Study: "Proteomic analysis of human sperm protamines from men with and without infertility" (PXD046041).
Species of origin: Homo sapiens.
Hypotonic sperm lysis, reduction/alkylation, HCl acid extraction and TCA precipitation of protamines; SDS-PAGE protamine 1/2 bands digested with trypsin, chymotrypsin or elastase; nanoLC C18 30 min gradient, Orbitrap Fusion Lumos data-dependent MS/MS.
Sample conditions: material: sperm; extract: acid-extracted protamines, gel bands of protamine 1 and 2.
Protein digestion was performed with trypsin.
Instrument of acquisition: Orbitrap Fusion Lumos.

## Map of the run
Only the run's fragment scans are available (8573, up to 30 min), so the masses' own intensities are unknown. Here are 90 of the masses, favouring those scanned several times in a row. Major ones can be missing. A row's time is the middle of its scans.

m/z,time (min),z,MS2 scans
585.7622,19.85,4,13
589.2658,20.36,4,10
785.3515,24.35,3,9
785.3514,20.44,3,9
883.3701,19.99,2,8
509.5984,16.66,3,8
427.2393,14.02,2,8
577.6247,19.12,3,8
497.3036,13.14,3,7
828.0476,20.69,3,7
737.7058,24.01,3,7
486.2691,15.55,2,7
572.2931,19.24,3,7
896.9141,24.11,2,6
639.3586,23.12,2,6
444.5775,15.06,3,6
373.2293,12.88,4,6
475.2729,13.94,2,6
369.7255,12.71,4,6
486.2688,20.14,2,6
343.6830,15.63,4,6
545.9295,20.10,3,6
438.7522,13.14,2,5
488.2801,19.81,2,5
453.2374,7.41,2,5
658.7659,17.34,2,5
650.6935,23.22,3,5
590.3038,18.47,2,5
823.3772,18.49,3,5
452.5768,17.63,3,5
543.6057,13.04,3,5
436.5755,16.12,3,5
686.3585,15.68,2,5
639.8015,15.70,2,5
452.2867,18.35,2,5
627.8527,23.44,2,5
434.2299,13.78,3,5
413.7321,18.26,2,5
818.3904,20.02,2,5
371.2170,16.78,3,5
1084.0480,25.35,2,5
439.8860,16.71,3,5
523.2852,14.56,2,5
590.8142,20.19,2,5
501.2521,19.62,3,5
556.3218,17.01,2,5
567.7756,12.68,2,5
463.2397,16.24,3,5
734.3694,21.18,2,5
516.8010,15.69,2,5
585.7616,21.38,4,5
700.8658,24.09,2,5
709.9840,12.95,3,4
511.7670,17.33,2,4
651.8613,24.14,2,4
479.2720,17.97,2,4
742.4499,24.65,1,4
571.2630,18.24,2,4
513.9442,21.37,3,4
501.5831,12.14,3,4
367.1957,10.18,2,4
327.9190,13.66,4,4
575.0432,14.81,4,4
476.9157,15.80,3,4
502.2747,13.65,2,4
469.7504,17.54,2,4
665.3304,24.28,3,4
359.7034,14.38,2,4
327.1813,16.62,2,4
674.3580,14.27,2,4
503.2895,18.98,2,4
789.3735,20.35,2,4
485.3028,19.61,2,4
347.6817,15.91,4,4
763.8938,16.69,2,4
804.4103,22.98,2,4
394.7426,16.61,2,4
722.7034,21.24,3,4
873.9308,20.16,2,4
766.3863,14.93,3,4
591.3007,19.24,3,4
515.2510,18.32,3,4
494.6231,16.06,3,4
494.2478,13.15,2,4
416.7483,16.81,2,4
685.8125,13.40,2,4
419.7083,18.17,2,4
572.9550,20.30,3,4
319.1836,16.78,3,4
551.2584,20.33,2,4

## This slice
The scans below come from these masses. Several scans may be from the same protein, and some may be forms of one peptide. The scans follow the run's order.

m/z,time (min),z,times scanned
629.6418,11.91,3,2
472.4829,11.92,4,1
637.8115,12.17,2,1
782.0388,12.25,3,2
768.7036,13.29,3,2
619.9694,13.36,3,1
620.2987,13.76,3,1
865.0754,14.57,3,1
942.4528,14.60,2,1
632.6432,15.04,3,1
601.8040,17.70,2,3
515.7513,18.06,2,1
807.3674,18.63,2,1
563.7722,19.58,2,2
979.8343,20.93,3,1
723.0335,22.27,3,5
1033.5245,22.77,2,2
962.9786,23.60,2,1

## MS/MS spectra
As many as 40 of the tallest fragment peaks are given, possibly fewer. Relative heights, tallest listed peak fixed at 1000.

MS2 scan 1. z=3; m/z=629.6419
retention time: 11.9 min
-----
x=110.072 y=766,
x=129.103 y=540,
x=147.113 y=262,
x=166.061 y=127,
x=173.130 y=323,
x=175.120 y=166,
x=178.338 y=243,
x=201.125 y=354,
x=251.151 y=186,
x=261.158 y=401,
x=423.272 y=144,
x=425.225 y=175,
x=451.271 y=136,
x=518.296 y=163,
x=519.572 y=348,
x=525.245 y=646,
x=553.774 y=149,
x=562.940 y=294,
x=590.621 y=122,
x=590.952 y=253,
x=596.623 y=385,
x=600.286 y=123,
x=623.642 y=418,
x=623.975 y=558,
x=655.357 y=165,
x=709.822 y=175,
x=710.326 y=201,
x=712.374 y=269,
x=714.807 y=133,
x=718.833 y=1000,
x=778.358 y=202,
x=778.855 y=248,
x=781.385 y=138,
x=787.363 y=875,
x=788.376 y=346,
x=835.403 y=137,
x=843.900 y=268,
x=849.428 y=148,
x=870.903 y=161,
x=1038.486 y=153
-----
Putative IDs:
  VTIHSQDQEHGHKENK (confident)
Protein: Semenogelin-2 (SEMG2, Q02383)
Ion assignments: 110.072 is imm(H); 129.103 is y1-H2O; 147.113 is y1; 173.130 is a2; 201.125 is b2; 251.151 is internal-IH; 261.158 is y2; 423.272 is a4; 425.225 is y7^2; 451.271 is b4; 518.296 is y4; 525.245 is y13^3; 553.774 is y9^2; 562.940 is y14^3; 596.623 is y15^3; 623.642 is precursor-H2O^3; 623.975 is precursor-NH3^3; 655.357 is y5; 709.822 is y12-H2O^2; 710.326 is y12-NH3^2; 712.374 is y6; 718.833 is y12^2; 778.358 is y13-H2O^2; 778.855 is y13-NH3^2; 781.385 is b7; 787.363 is y13^2; 835.403 is y14-NH3^2; 843.900 is y14^2; 849.428 is y7; 870.903 is b15^2; 1038.486 is b9

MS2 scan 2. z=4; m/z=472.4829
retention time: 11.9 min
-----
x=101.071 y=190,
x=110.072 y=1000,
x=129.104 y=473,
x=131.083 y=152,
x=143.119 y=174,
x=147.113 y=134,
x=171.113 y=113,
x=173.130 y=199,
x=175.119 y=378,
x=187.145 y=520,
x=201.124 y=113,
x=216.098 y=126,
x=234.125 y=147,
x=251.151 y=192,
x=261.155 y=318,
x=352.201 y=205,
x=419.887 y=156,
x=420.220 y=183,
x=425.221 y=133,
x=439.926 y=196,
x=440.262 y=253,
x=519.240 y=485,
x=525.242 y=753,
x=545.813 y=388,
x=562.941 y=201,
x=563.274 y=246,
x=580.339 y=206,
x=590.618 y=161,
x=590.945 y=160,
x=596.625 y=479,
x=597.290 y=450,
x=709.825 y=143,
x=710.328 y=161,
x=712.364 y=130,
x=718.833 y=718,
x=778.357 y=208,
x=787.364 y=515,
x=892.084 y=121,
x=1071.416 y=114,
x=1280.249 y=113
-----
The same neutral mass as scan 1, at another charge and at about the same time. The peaks in common include scan 1's y2, y6, y7^2, y12^2, y13^2, y13^3, y14^3 and y15^3.
Putative IDs:
  VTIHSQDQEHGHKENK (confident)
Protein: Semenogelin-2 (SEMG2, Q02383)
Ion assignments: 101.071 is imm(Q); 110.072 is imm(H); 129.104 is y1-H2O; 131.083 is y2^2; 147.113 is y1; 173.130 is a2; 201.124 is b2; 216.098 is internal-SQ; 251.151 is internal-IH; 261.155 is y2; 352.201 is internal-TIH; 425.221 is y7^2; 525.242 is y13^3; 562.941 is y14^3; 563.274 is y14^3 isotope; 596.625 is y15^3; 709.825 is y12-H2O^2; 710.328 is y12-NH3^2; 712.364 is y6; 718.833 is y12^2; 778.357 is y13-H2O^2; 787.364 is y13^2

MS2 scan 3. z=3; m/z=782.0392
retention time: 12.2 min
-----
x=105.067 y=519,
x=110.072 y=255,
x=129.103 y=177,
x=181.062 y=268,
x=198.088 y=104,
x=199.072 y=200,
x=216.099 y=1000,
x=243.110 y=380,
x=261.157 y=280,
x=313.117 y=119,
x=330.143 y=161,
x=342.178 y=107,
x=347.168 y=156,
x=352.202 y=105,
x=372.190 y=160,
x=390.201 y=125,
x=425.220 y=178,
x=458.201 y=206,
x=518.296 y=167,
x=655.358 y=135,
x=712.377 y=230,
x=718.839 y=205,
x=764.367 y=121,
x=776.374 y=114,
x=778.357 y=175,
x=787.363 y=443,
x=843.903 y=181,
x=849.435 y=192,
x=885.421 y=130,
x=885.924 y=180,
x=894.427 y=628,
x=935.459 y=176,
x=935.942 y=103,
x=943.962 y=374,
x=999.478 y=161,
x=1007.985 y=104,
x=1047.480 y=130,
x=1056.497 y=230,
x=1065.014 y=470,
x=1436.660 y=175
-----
Against scan 1, this peptide measures about 457.19 Da heavier. The peaks in common include scan 1's y4, y5, y6, y7, y7^2, y12^2, y13^2 and y14^2.
Putative IDs:
  SQNQVTIHSQDQEHGHKENK (confident)
Protein: Semenogelin-2 (SEMG2, Q02383)
Ion assignments: 110.072 is imm(H); 129.103 is y1-H2O; 198.088 is b2-H2O; 199.072 is b2-NH3; 216.099 is b2; 243.110 is internal-QN; 261.157 is y2; 313.117 is b3-NH3; 330.143 is b3; 342.178 is internal-NQV; 352.202 is internal-TIH; 372.190 is y3-H2O; 390.201 is y3; 425.220 is y7^2; 458.201 is b4; 518.296 is y4; 655.358 is y5; 712.377 is y6; 718.839 is y12^2; 776.374 is precursor-NH3^3; 778.357 is y13-H2O^2; 787.363 is y13^2; 843.903 is y14^2; 849.435 is y7; 885.421 is y15-H2O^2; 885.924 is y15-NH3^2; 894.427 is y15^2; 935.459 is y16-NH3^2; 943.962 is y16^2; 999.478 is y17-NH3^2; 1007.985 is y17^2; 1056.497 is y18-NH3^2; 1065.014 is y18^2; 1436.660 is y12

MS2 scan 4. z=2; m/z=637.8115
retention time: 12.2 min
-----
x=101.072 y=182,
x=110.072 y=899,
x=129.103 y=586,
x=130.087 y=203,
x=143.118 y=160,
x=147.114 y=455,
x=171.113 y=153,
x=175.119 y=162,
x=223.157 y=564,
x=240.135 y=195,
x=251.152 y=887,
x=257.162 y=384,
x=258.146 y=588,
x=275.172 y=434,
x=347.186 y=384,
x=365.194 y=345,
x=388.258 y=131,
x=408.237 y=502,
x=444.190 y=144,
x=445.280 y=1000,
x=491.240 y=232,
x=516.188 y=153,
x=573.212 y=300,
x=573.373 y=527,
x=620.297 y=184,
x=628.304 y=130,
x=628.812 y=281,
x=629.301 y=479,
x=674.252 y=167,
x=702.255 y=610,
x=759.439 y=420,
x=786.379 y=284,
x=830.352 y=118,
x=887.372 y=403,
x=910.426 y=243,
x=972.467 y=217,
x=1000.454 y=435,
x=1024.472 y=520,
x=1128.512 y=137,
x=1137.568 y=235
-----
Putative IDs:
  HLNC[Trioxidation]GEKGIQK (probable)
Protein: Semenogelin-2 (SEMG2, Q02383)
Ion assignments: 101.072 is imm(Q); 110.072 is imm(H); 129.103 is y1-H2O; 130.087 is y1-NH3; 143.118 is internal-GI-CO; 147.114 is y1; 171.113 is internal-GI; 223.157 is a2; 251.152 is b2; 257.162 is y2-H2O; 258.146 is y2-NH3; 275.172 is y2; 347.186 is b3-H2O; 365.194 is b3; 388.258 is y3; 444.190 is b8^2; 445.280 is y4; 516.188 is b4; 573.212 is b5; 573.373 is y5; 628.812 is precursor-H2O^2; 629.301 is precursor-NH3^2; 702.255 is b6; 759.439 is y7; 830.352 is b7; 887.372 is b8; 910.426 is y8; 972.467 is a9; 1000.454 is b9; 1024.472 is y9; 1128.512 is b10; 1137.568 is y10

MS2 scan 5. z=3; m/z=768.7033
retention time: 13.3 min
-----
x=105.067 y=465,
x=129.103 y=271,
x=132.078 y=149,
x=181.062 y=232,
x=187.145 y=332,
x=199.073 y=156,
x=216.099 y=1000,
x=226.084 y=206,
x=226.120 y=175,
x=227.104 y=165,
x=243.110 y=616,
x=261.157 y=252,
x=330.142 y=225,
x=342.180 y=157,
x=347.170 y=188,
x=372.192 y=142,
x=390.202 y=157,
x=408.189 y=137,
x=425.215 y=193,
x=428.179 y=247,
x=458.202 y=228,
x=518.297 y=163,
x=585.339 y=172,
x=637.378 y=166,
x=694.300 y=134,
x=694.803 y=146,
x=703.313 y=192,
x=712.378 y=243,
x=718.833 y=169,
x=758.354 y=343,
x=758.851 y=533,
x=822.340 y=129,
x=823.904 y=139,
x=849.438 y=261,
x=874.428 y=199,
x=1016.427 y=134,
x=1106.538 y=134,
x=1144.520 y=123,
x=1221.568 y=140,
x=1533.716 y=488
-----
Putative IDs:
  SQNQVTIPSQDQEHGHKENK (confident)
Protein: Semenogelin-2 (SEMG2, Q02383)
Ion assignments: 129.103 is y1-H2O; 199.073 is b2-NH3; 216.099 is b2; 243.110 is internal-QN; 261.157 is y2; 330.142 is b3; 342.180 is internal-NQV; 372.192 is y3-H2O; 390.202 is y3; 428.179 is internal-PSQD; 458.202 is b4; 518.297 is y4; 712.378 is y6; 718.833 is y12^2; 758.354 is y13-H2O^2; 758.851 is y13-NH3^2; 823.904 is y14^2; 849.438 is y7; 874.428 is y15^2; 1106.538 is y9; 1221.568 is y10; 1533.716 is y13

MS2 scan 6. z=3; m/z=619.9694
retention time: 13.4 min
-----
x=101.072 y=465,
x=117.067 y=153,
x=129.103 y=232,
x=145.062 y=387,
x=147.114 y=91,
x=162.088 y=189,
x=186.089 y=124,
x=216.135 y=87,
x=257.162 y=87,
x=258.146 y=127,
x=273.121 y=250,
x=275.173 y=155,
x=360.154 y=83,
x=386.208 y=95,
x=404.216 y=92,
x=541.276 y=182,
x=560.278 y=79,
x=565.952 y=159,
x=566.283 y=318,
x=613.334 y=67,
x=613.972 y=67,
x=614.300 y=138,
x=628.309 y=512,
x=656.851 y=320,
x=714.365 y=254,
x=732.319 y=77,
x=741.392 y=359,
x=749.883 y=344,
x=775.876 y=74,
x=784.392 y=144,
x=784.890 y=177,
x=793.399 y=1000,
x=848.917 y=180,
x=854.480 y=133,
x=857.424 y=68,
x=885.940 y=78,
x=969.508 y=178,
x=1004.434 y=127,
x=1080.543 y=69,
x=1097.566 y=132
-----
Putative IDs:
  SGQSADSKQDLLSHEQK (confident)
Protein: Semenogelin-2 (SEMG2, Q02383)
Ion assignments: 101.072 is imm(Q); 117.067 is a2; 129.103 is y1-H2O; 145.062 is b2; 147.114 is y1; 186.089 is internal-GQ; 216.135 is internal-SK; 257.162 is y2-H2O; 258.146 is y2-NH3; 273.121 is b3; 275.173 is y2; 360.154 is b4; 386.208 is y3-H2O; 404.216 is y3; 541.276 is y4; 613.334 is y10^2; 613.972 is precursor-H2O^3; 614.300 is precursor-NH3^3; 628.309 is y5; 656.851 is y11^2; 714.365 is y12^2; 741.392 is y6; 749.883 is y13^2; 784.392 is y14-H2O^2; 784.890 is y14-NH3^2; 793.399 is y14^2; 848.917 is y15-NH3^2; 854.480 is y7; 857.424 is y15^2; 885.940 is y16^2; 969.508 is y8; 1004.434 is b10; 1080.543 is y9-NH3; 1097.566 is y9

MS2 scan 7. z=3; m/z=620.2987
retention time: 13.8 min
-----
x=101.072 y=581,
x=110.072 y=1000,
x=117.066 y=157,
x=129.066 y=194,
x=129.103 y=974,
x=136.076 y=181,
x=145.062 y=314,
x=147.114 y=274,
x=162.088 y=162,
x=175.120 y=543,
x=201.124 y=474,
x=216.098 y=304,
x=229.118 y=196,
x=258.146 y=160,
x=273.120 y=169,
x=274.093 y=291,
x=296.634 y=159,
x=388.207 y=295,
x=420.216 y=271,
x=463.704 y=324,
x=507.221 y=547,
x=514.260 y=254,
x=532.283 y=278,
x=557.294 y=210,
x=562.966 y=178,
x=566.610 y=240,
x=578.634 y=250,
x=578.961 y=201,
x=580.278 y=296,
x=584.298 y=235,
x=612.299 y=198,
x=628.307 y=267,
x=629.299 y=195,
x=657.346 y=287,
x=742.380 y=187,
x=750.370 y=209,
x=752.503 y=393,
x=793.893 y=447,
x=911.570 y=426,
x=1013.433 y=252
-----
Against scan 6, this peptide measures about 0.99 Da heavier. The peaks in common include scan 6's b2, b3 and y1. Shifted by that mass, divided by the ion's charge: that scan's y5 to 629.299, y6 to 742.380, y11^2 to 657.346, y13^2 to 750.370, y14^2 to 793.893.
Putative IDs:
  SGQSADSKQDLLSHEQ[Deamidated]K (likely)
  SGQSADSKQ[Deamidated]DLLSHEQK (unlikely)
Protein: Semenogelin-2 (SEMG2, Q02383), if the peptide is right
Ion assignments, taking the likeliest candidate: 101.072 is imm(Q); 110.072 is imm(H); 117.066 is a2; 129.103 is y1-H2O; 145.062 is b2; 147.114 is y1; 258.146 is y2-H2O; 273.120 is b3; 629.299 is y5; 657.346 is y11^2; 742.380 is y6; 750.370 is y13^2; 793.893 is y14^2

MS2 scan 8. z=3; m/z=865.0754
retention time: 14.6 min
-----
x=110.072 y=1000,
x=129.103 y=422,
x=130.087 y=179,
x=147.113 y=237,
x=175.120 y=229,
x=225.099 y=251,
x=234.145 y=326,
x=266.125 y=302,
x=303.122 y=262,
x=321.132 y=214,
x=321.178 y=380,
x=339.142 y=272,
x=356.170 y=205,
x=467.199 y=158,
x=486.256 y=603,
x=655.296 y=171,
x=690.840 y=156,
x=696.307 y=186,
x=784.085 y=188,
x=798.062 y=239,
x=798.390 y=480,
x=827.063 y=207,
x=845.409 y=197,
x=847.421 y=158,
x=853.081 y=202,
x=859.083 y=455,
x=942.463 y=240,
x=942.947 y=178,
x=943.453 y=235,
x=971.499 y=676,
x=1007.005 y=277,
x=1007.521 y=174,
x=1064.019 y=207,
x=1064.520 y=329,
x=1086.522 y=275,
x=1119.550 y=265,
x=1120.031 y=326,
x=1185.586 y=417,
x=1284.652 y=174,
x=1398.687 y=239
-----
Putative IDs:
  NSHQNKGHYQ[Deamidated]NVVDVREEHSSK (unlikely)
  NSHQNKGHYQN[Deamidated]VVDVREEHSSK (unlikely)
  NSHQN[Deamidated]KGHYQNVVDVREEHSSK (unlikely)
Protein: Semenogelin-2 (SEMG2, Q02383), if the peptide is right
Ion assignments, taking the likeliest candidate: 110.072 is imm(H); 129.103 is y1-H2O; 130.087 is y1-NH3; 147.113 is y1; 225.099 is b4-H2O^2; 234.145 is y2; 266.125 is internal-HQ; 321.132 is b3-H2O; 321.178 is y3; 339.142 is b3; 467.199 is b4; 486.256 is y8^2; 655.296 is b11^2; 690.840 is y12-H2O^2; 696.307 is b12-NH3^2; 827.063 is y21^3; 859.083 is precursor-H2O^3; 942.947 is y16^2; 943.453 is y16^2 isotope; 971.499 is y8; 1007.005 is y17^2; 1064.019 is y18^2; 1064.520 is y18^2 isotope; 1086.522 is y9; 1185.586 is y10; 1284.652 is y11; 1398.687 is y12

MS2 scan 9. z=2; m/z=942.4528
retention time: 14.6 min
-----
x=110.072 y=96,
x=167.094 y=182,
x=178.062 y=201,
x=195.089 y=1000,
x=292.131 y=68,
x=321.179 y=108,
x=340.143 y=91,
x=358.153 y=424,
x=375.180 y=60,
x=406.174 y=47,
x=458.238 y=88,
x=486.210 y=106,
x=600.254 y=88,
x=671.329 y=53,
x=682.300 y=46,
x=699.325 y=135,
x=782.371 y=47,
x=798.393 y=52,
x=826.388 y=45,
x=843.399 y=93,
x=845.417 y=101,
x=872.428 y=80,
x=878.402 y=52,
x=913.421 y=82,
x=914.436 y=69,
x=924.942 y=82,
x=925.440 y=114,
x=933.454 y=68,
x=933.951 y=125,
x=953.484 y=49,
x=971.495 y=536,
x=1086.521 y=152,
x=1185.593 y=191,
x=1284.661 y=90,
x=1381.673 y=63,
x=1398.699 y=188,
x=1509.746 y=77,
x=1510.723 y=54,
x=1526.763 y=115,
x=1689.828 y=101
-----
Putative IDs:
  GHYQNVVDVREEHSSK (confident)
Protein: Semenogelin-2 (SEMG2, Q02383)
Ion assignments: 110.072 is imm(H); 167.094 is a2; 195.089 is b2; 292.131 is internal-YQ; 321.179 is y3; 340.143 is b3-H2O; 358.153 is b3; 406.174 is internal-YQN; 458.238 is y4; 486.210 is b4; 600.254 is b5; 671.329 is a6; 682.300 is b6-NH3; 699.325 is b6; 782.371 is b13^2; 798.393 is b7; 845.417 is y14^2; 872.428 is y7; 913.421 is b8; 933.454 is precursor-H2O^2; 933.951 is precursor-NH3^2; 953.484 is y8-H2O; 971.495 is y8; 1086.521 is y9; 1185.593 is y10; 1284.661 is y11; 1381.673 is y12-NH3; 1398.699 is y12; 1509.746 is y13-NH3; 1526.763 is y13; 1689.828 is y14

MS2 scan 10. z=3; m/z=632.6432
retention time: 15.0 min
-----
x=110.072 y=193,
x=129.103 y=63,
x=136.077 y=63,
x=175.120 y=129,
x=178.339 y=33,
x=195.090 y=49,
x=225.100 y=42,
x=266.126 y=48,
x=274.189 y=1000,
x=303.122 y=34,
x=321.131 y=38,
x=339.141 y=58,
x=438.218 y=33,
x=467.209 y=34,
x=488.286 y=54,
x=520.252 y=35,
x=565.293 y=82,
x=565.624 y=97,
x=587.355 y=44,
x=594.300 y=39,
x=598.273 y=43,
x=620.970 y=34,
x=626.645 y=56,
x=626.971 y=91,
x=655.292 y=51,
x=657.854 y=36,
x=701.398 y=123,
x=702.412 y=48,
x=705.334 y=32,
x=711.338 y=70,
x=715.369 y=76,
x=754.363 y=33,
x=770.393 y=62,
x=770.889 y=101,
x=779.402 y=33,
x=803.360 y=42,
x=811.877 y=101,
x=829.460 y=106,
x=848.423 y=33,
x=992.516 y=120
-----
Putative IDs:
  NSHQN[Deamidated]KGHYQNVVDVR (probable)
Protein: Semenogelin-2 (SEMG2, Q02383)
Ion assignments: 110.072 is imm(H); 136.077 is imm(Y); 175.120 is y1; 195.090 is internal-GH; 225.100 is b4-H2O^2; 266.126 is internal-HQ; 274.189 is y2; 321.131 is b3-H2O; 339.141 is b3; 467.209 is b4; 488.286 is y4; 565.293 is y9^2; 565.624 is y14^3; 587.355 is y5; 598.273 is b10^2; 626.645 is precursor-H2O^3; 626.971 is precursor-NH3^3; 655.292 is b11^2; 657.854 is y11^2; 701.398 is y6; 715.369 is y12^2; 754.363 is b13^2; 770.393 is y13-H2O^2; 770.889 is y13-NH3^2; 779.402 is y13^2; 803.360 is b14-NH3^2; 811.877 is b14^2; 829.460 is y7; 992.516 is y8

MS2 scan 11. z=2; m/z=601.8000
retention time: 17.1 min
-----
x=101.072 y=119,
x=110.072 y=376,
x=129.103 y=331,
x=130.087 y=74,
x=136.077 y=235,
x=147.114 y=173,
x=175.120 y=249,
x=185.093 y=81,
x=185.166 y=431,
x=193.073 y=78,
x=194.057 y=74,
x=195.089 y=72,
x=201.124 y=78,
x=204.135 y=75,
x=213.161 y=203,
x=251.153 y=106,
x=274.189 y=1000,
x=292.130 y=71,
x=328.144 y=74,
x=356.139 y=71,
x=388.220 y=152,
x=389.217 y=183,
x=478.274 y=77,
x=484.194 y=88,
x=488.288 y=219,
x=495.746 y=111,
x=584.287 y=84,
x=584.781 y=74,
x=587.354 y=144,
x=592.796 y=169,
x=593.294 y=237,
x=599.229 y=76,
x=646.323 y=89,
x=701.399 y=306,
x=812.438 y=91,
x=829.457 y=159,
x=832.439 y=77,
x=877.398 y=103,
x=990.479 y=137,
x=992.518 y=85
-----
Against scan 10, the neutral mass is about 693.32 Da lighter. Shared peaks include scan 10's y1, y2, y4, y5, y6, y7 and y8.
Putative IDs:
  GH[Oxidation]YQNVVDVR (likely)
Protein: Semenogelin-2 (SEMG2, Q02383), if the peptide is right
Ion assignments: 101.072 is imm(Q); 110.072 is imm(H); 136.077 is imm(Y); 175.120 is y1; 193.073 is b2-H2O; 274.189 is y2; 292.130 is internal-YQ; 356.139 is b3-H2O; 389.217 is y3; 484.194 is b4-H2O; 488.288 is y4; 587.354 is y5; 592.796 is precursor-H2O^2; 593.294 is precursor-NH3^2; 599.229 is b5-NH3; 701.399 is y6; 812.438 is y7-NH3; 829.457 is y7; 992.518 is y8

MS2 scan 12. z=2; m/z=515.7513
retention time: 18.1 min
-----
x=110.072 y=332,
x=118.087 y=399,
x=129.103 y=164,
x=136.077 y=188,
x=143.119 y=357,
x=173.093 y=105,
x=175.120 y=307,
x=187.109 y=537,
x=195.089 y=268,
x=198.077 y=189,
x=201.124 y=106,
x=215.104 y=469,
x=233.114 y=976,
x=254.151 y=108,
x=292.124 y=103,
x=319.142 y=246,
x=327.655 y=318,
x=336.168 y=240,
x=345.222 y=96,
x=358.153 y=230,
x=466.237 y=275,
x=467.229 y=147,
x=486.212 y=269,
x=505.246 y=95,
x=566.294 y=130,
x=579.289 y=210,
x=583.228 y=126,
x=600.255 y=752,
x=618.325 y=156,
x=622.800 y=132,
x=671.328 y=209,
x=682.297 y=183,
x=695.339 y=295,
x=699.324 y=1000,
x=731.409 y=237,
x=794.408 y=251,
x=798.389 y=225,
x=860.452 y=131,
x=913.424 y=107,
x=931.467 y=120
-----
Relative to scan 9, the neutral mass is about 853.40 Da lighter. Shared peaks include scan 9's b2, b3, b4, b5, b6, b7 and b8. Shifted by that mass: that scan's y8 to 118.087 (y1 here), y9 to 233.114 (y2 here).
Putative IDs:
  GHYQNVVDV (confident)
Protein: Semenogelin-2 (SEMG2, Q02383)
Ion assignments: 110.072 is imm(H); 118.087 is y1; 136.077 is imm(Y); 195.089 is b2; 215.104 is y2-H2O; 233.114 is y2; 358.153 is b3; 486.212 is b4; 505.246 is internal-YQNV; 583.228 is b5-NH3; 600.255 is b5; 671.328 is a6; 682.297 is b6-NH3; 699.324 is b6; 798.389 is b7; 913.424 is b8

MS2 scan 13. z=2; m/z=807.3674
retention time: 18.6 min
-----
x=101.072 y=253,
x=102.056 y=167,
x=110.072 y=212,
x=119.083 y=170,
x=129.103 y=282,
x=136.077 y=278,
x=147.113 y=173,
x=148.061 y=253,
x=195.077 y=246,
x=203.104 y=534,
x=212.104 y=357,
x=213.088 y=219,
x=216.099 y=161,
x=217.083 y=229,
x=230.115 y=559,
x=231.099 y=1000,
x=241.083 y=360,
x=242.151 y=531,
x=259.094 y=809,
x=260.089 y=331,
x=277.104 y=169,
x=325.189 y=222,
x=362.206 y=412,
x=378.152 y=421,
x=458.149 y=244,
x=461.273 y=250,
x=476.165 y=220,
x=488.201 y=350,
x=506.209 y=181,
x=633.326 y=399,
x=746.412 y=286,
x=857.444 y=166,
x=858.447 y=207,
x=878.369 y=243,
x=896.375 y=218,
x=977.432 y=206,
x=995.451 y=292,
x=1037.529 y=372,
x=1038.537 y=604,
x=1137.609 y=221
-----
Putative IDs:
  TQGGSQSSYVLQTEE (confident)
Protein: Semenogelin-2 (SEMG2, Q02383)
Ion assignments: 101.072 is imm(Q); 102.056 is imm(E); 136.077 is imm(Y); 148.061 is y1; 212.104 is b2-H2O; 213.088 is b2-NH3; 230.115 is b2; 259.094 is y2-H2O; 277.104 is y2; 378.152 is y3; 488.201 is y4-H2O; 506.209 is y4; 878.369 is b9-H2O; 896.375 is b9; 977.432 is b10-H2O; 995.451 is b10

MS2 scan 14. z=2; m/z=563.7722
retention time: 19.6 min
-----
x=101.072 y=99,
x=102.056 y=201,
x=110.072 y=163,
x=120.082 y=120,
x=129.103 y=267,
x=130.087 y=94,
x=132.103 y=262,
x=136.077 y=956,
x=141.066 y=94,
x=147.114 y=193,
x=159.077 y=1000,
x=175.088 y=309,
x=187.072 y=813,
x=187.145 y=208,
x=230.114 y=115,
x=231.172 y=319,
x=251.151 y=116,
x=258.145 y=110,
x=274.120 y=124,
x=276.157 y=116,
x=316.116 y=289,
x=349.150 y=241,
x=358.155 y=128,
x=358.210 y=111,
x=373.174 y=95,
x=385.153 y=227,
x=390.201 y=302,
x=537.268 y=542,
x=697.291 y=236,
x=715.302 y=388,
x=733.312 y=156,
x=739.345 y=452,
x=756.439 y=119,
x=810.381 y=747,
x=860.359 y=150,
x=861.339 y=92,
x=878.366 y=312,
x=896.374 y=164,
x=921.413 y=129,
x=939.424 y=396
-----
Putative IDs:
  TQGGSQSSYVL (likely)
Protein: Semenogelin-2 (SEMG2, Q02383), if the peptide is right
Ion assignments: 101.072 is imm(Q); 132.103 is y1; 136.077 is imm(Y); 230.114 is b2; 231.172 is y2; 715.302 is b8-H2O; 733.312 is b8; 878.366 is b9-H2O; 896.374 is b9

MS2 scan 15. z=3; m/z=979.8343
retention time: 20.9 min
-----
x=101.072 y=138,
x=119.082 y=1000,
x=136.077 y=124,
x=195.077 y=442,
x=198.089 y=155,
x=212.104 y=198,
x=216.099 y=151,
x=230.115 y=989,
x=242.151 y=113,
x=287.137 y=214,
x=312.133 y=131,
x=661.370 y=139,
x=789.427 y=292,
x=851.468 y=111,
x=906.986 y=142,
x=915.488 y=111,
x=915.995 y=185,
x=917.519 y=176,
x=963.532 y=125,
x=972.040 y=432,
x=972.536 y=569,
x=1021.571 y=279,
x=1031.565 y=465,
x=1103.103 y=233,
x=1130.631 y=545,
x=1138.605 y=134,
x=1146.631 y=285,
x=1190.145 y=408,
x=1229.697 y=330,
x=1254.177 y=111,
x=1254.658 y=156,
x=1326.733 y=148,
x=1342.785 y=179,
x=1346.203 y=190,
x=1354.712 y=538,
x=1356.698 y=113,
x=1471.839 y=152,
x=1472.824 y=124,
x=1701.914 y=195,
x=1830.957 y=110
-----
Against scan 13, the neutral mass is about 1323.76 Da heavier. Shared peaks include that scan's b2. Shifted by that mass: scan 13's y1 to 1471.839 (y12 here), y3 to 1701.914 (y14 here).
Putative IDs:
  TQGGSQSSYVLQTEELVVNKQQRETK (confident)
Protein: Semenogelin-2 (SEMG2, Q02383)
Ion assignments: 101.072 is imm(Q); 136.077 is imm(Y); 198.089 is internal-SQ-H2O; 212.104 is b2-H2O; 216.099 is internal-SQ; 230.115 is b2; 242.151 is internal-LQ; 287.137 is b3; 661.370 is y5; 789.427 is y6; 851.468 is y14^2; 906.986 is y15-NH3^2; 915.488 is y15^2; 915.995 is y15^2 isotope; 917.519 is y7; 963.532 is y16-NH3^2; 972.040 is y16^2; 972.536 is y16^2 isotope; 1021.571 is y17^2; 1031.565 is y8; 1103.103 is y18^2; 1130.631 is y9; 1146.631 is y19^2; 1190.145 is y20^2; 1229.697 is y10; 1254.177 is y21^2; 1342.785 is y11; 1346.203 is y24-NH3^2; 1354.712 is y24^2; 1471.839 is y12; 1701.914 is y14

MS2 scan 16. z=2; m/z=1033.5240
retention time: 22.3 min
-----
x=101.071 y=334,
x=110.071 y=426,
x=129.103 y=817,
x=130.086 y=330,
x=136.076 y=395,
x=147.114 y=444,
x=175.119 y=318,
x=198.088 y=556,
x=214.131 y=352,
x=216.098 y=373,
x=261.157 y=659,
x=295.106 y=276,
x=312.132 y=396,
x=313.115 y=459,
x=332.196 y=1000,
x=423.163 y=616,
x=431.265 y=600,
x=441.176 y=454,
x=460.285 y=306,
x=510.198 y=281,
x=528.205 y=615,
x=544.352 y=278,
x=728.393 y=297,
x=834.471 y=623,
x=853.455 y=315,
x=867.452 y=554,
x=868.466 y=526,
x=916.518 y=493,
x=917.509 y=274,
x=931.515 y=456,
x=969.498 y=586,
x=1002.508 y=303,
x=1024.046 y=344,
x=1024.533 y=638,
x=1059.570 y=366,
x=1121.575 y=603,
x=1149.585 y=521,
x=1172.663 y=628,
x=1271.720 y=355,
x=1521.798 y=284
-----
Putative IDs:
  QGGSQSSYVLQTEELVVNK (probable)
Protein: Semenogelin-2 (SEMG2, Q02383)
Ion assignments: 101.071 is a1; 129.103 is y1-H2O; 130.086 is y1-NH3; 136.076 is imm(Y); 147.114 is y1; 198.088 is internal-SQ-H2O; 216.098 is internal-SQ; 261.157 is y2; 312.132 is b4-H2O; 313.115 is b4-NH3; 441.176 is b5-NH3; 528.205 is b6-NH3; 931.515 is y8; 969.498 is y18^2; 1024.533 is precursor-H2O^2; 1059.570 is y9; 1172.663 is y10; 1271.720 is y11; 1521.798 is y13

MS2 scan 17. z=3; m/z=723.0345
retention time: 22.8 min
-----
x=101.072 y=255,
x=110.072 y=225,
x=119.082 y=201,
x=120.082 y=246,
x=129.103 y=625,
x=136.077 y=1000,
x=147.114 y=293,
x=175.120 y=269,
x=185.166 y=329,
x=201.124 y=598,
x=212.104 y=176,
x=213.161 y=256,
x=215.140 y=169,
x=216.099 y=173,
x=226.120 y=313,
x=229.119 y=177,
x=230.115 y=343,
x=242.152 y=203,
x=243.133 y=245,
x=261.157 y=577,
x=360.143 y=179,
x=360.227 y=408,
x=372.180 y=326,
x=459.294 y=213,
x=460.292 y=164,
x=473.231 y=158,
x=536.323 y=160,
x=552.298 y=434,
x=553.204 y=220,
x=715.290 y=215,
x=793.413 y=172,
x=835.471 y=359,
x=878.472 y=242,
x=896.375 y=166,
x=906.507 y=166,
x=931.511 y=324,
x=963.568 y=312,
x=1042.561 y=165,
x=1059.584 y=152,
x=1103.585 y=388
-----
Relative to scan 16, the neutral mass is about 101.05 Da heavier. The peaks in common include that scan's y1, y2, y8 and y9.
Putative IDs:
  TQGGSQSSYVLQTEELVVNK (probable)
Protein: Semenogelin-2 (SEMG2, Q02383)
Ion assignments: 101.072 is imm(Q); 129.103 is y1-H2O; 136.077 is imm(Y); 147.114 is y1; 212.104 is b2-H2O; 230.115 is b2; 261.157 is y2; 360.143 is internal-TEE; 360.227 is y3; 372.180 is internal-EEL; 459.294 is y4; 896.375 is b9; 931.511 is y8; 1059.584 is y9

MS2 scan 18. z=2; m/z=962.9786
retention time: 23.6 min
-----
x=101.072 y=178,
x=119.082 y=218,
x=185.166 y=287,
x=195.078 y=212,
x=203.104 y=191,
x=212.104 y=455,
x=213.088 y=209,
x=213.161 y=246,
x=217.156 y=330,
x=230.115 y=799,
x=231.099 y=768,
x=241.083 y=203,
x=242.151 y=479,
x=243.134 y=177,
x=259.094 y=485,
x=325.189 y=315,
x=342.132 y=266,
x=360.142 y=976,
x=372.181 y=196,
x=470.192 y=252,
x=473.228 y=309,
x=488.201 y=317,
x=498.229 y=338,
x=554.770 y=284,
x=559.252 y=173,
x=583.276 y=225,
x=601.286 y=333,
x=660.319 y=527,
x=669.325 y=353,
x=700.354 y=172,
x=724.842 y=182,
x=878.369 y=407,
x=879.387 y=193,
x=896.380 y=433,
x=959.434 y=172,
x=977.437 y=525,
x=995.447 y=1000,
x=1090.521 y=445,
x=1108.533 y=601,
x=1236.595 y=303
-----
Against scan 17, the neutral mass is about 242.14 Da lighter. Shared peaks include scan 17's b2 and b9. Moved by the same mass: that scan's y4 to 217.156 (y2 here).
Putative IDs:
  TQGGSQSSYVLQTEELVV (probable)
Protein: Semenogelin-2 (SEMG2, Q02383)
Ion assignments: 101.072 is imm(Q); 212.104 is b2-H2O; 213.088 is b2-NH3; 217.156 is y2; 230.115 is b2; 342.132 is internal-TEE-H2O; 360.142 is internal-TEE; 372.181 is internal-EEL; 473.228 is internal-TEEL; 488.201 is internal-QTEE; 559.252 is b6; 878.369 is b9-H2O; 896.380 is b9; 977.437 is b10-H2O; 995.447 is b10; 1090.521 is b11-H2O; 1108.533 is b11; 1236.595 is b12

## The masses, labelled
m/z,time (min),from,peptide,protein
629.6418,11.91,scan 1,VTIHSQDQEHGHKENK,SEMG2
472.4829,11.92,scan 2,VTIHSQDQEHGHKENK,SEMG2
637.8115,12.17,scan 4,HLNC[Trioxidation]GEKGIQK,SEMG2
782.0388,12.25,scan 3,SQNQVTIHSQDQEHGHKENK,SEMG2
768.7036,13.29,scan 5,SQNQVTIPSQDQEHGHKENK,SEMG2
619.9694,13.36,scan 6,SGQSADSKQDLLSHEQK,SEMG2
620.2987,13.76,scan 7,SGQSADSKQDLLSHEQ[Deamidated]K (uncertain),"SEMG2, if the peptide is right"
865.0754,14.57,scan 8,NSHQNKGHYQ[Deamidated]NVVDVREEHSSK (only a guess),"SEMG2, if the peptide is right"
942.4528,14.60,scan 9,GHYQNVVDVREEHSSK,SEMG2
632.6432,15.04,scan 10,NSHQN[Deamidated]KGHYQNVVDVR,SEMG2
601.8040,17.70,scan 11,GH[Oxidation]YQNVVDVR (uncertain),"SEMG2, if the peptide is right"
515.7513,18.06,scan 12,GHYQNVVDV,SEMG2
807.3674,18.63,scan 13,TQGGSQSSYVLQTEE,SEMG2
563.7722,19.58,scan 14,TQGGSQSSYVL (uncertain),"SEMG2, if the peptide is right"
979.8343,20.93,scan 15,TQGGSQSSYVLQTEELVVNKQQRETK,SEMG2
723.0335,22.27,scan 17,TQGGSQSSYVLQTEELVVNK,SEMG2
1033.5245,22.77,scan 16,QGGSQSSYVLQTEELVVNK,SEMG2
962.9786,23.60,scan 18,TQGGSQSSYVLQTEELVV,SEMG2

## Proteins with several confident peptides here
- Scans 1, 2, 3, 4, 5, 6, 9, 10, 12, 13, 15, 16, 17 and 18: 13 peptides of Semenogelin-2 (SEMG2, Q02383). These scans cover residues 186-233, 326-345, 357-367, 446-465 and 527-543 of its 582 residues. Scans 7, 8, 11 and 14 may belong here too.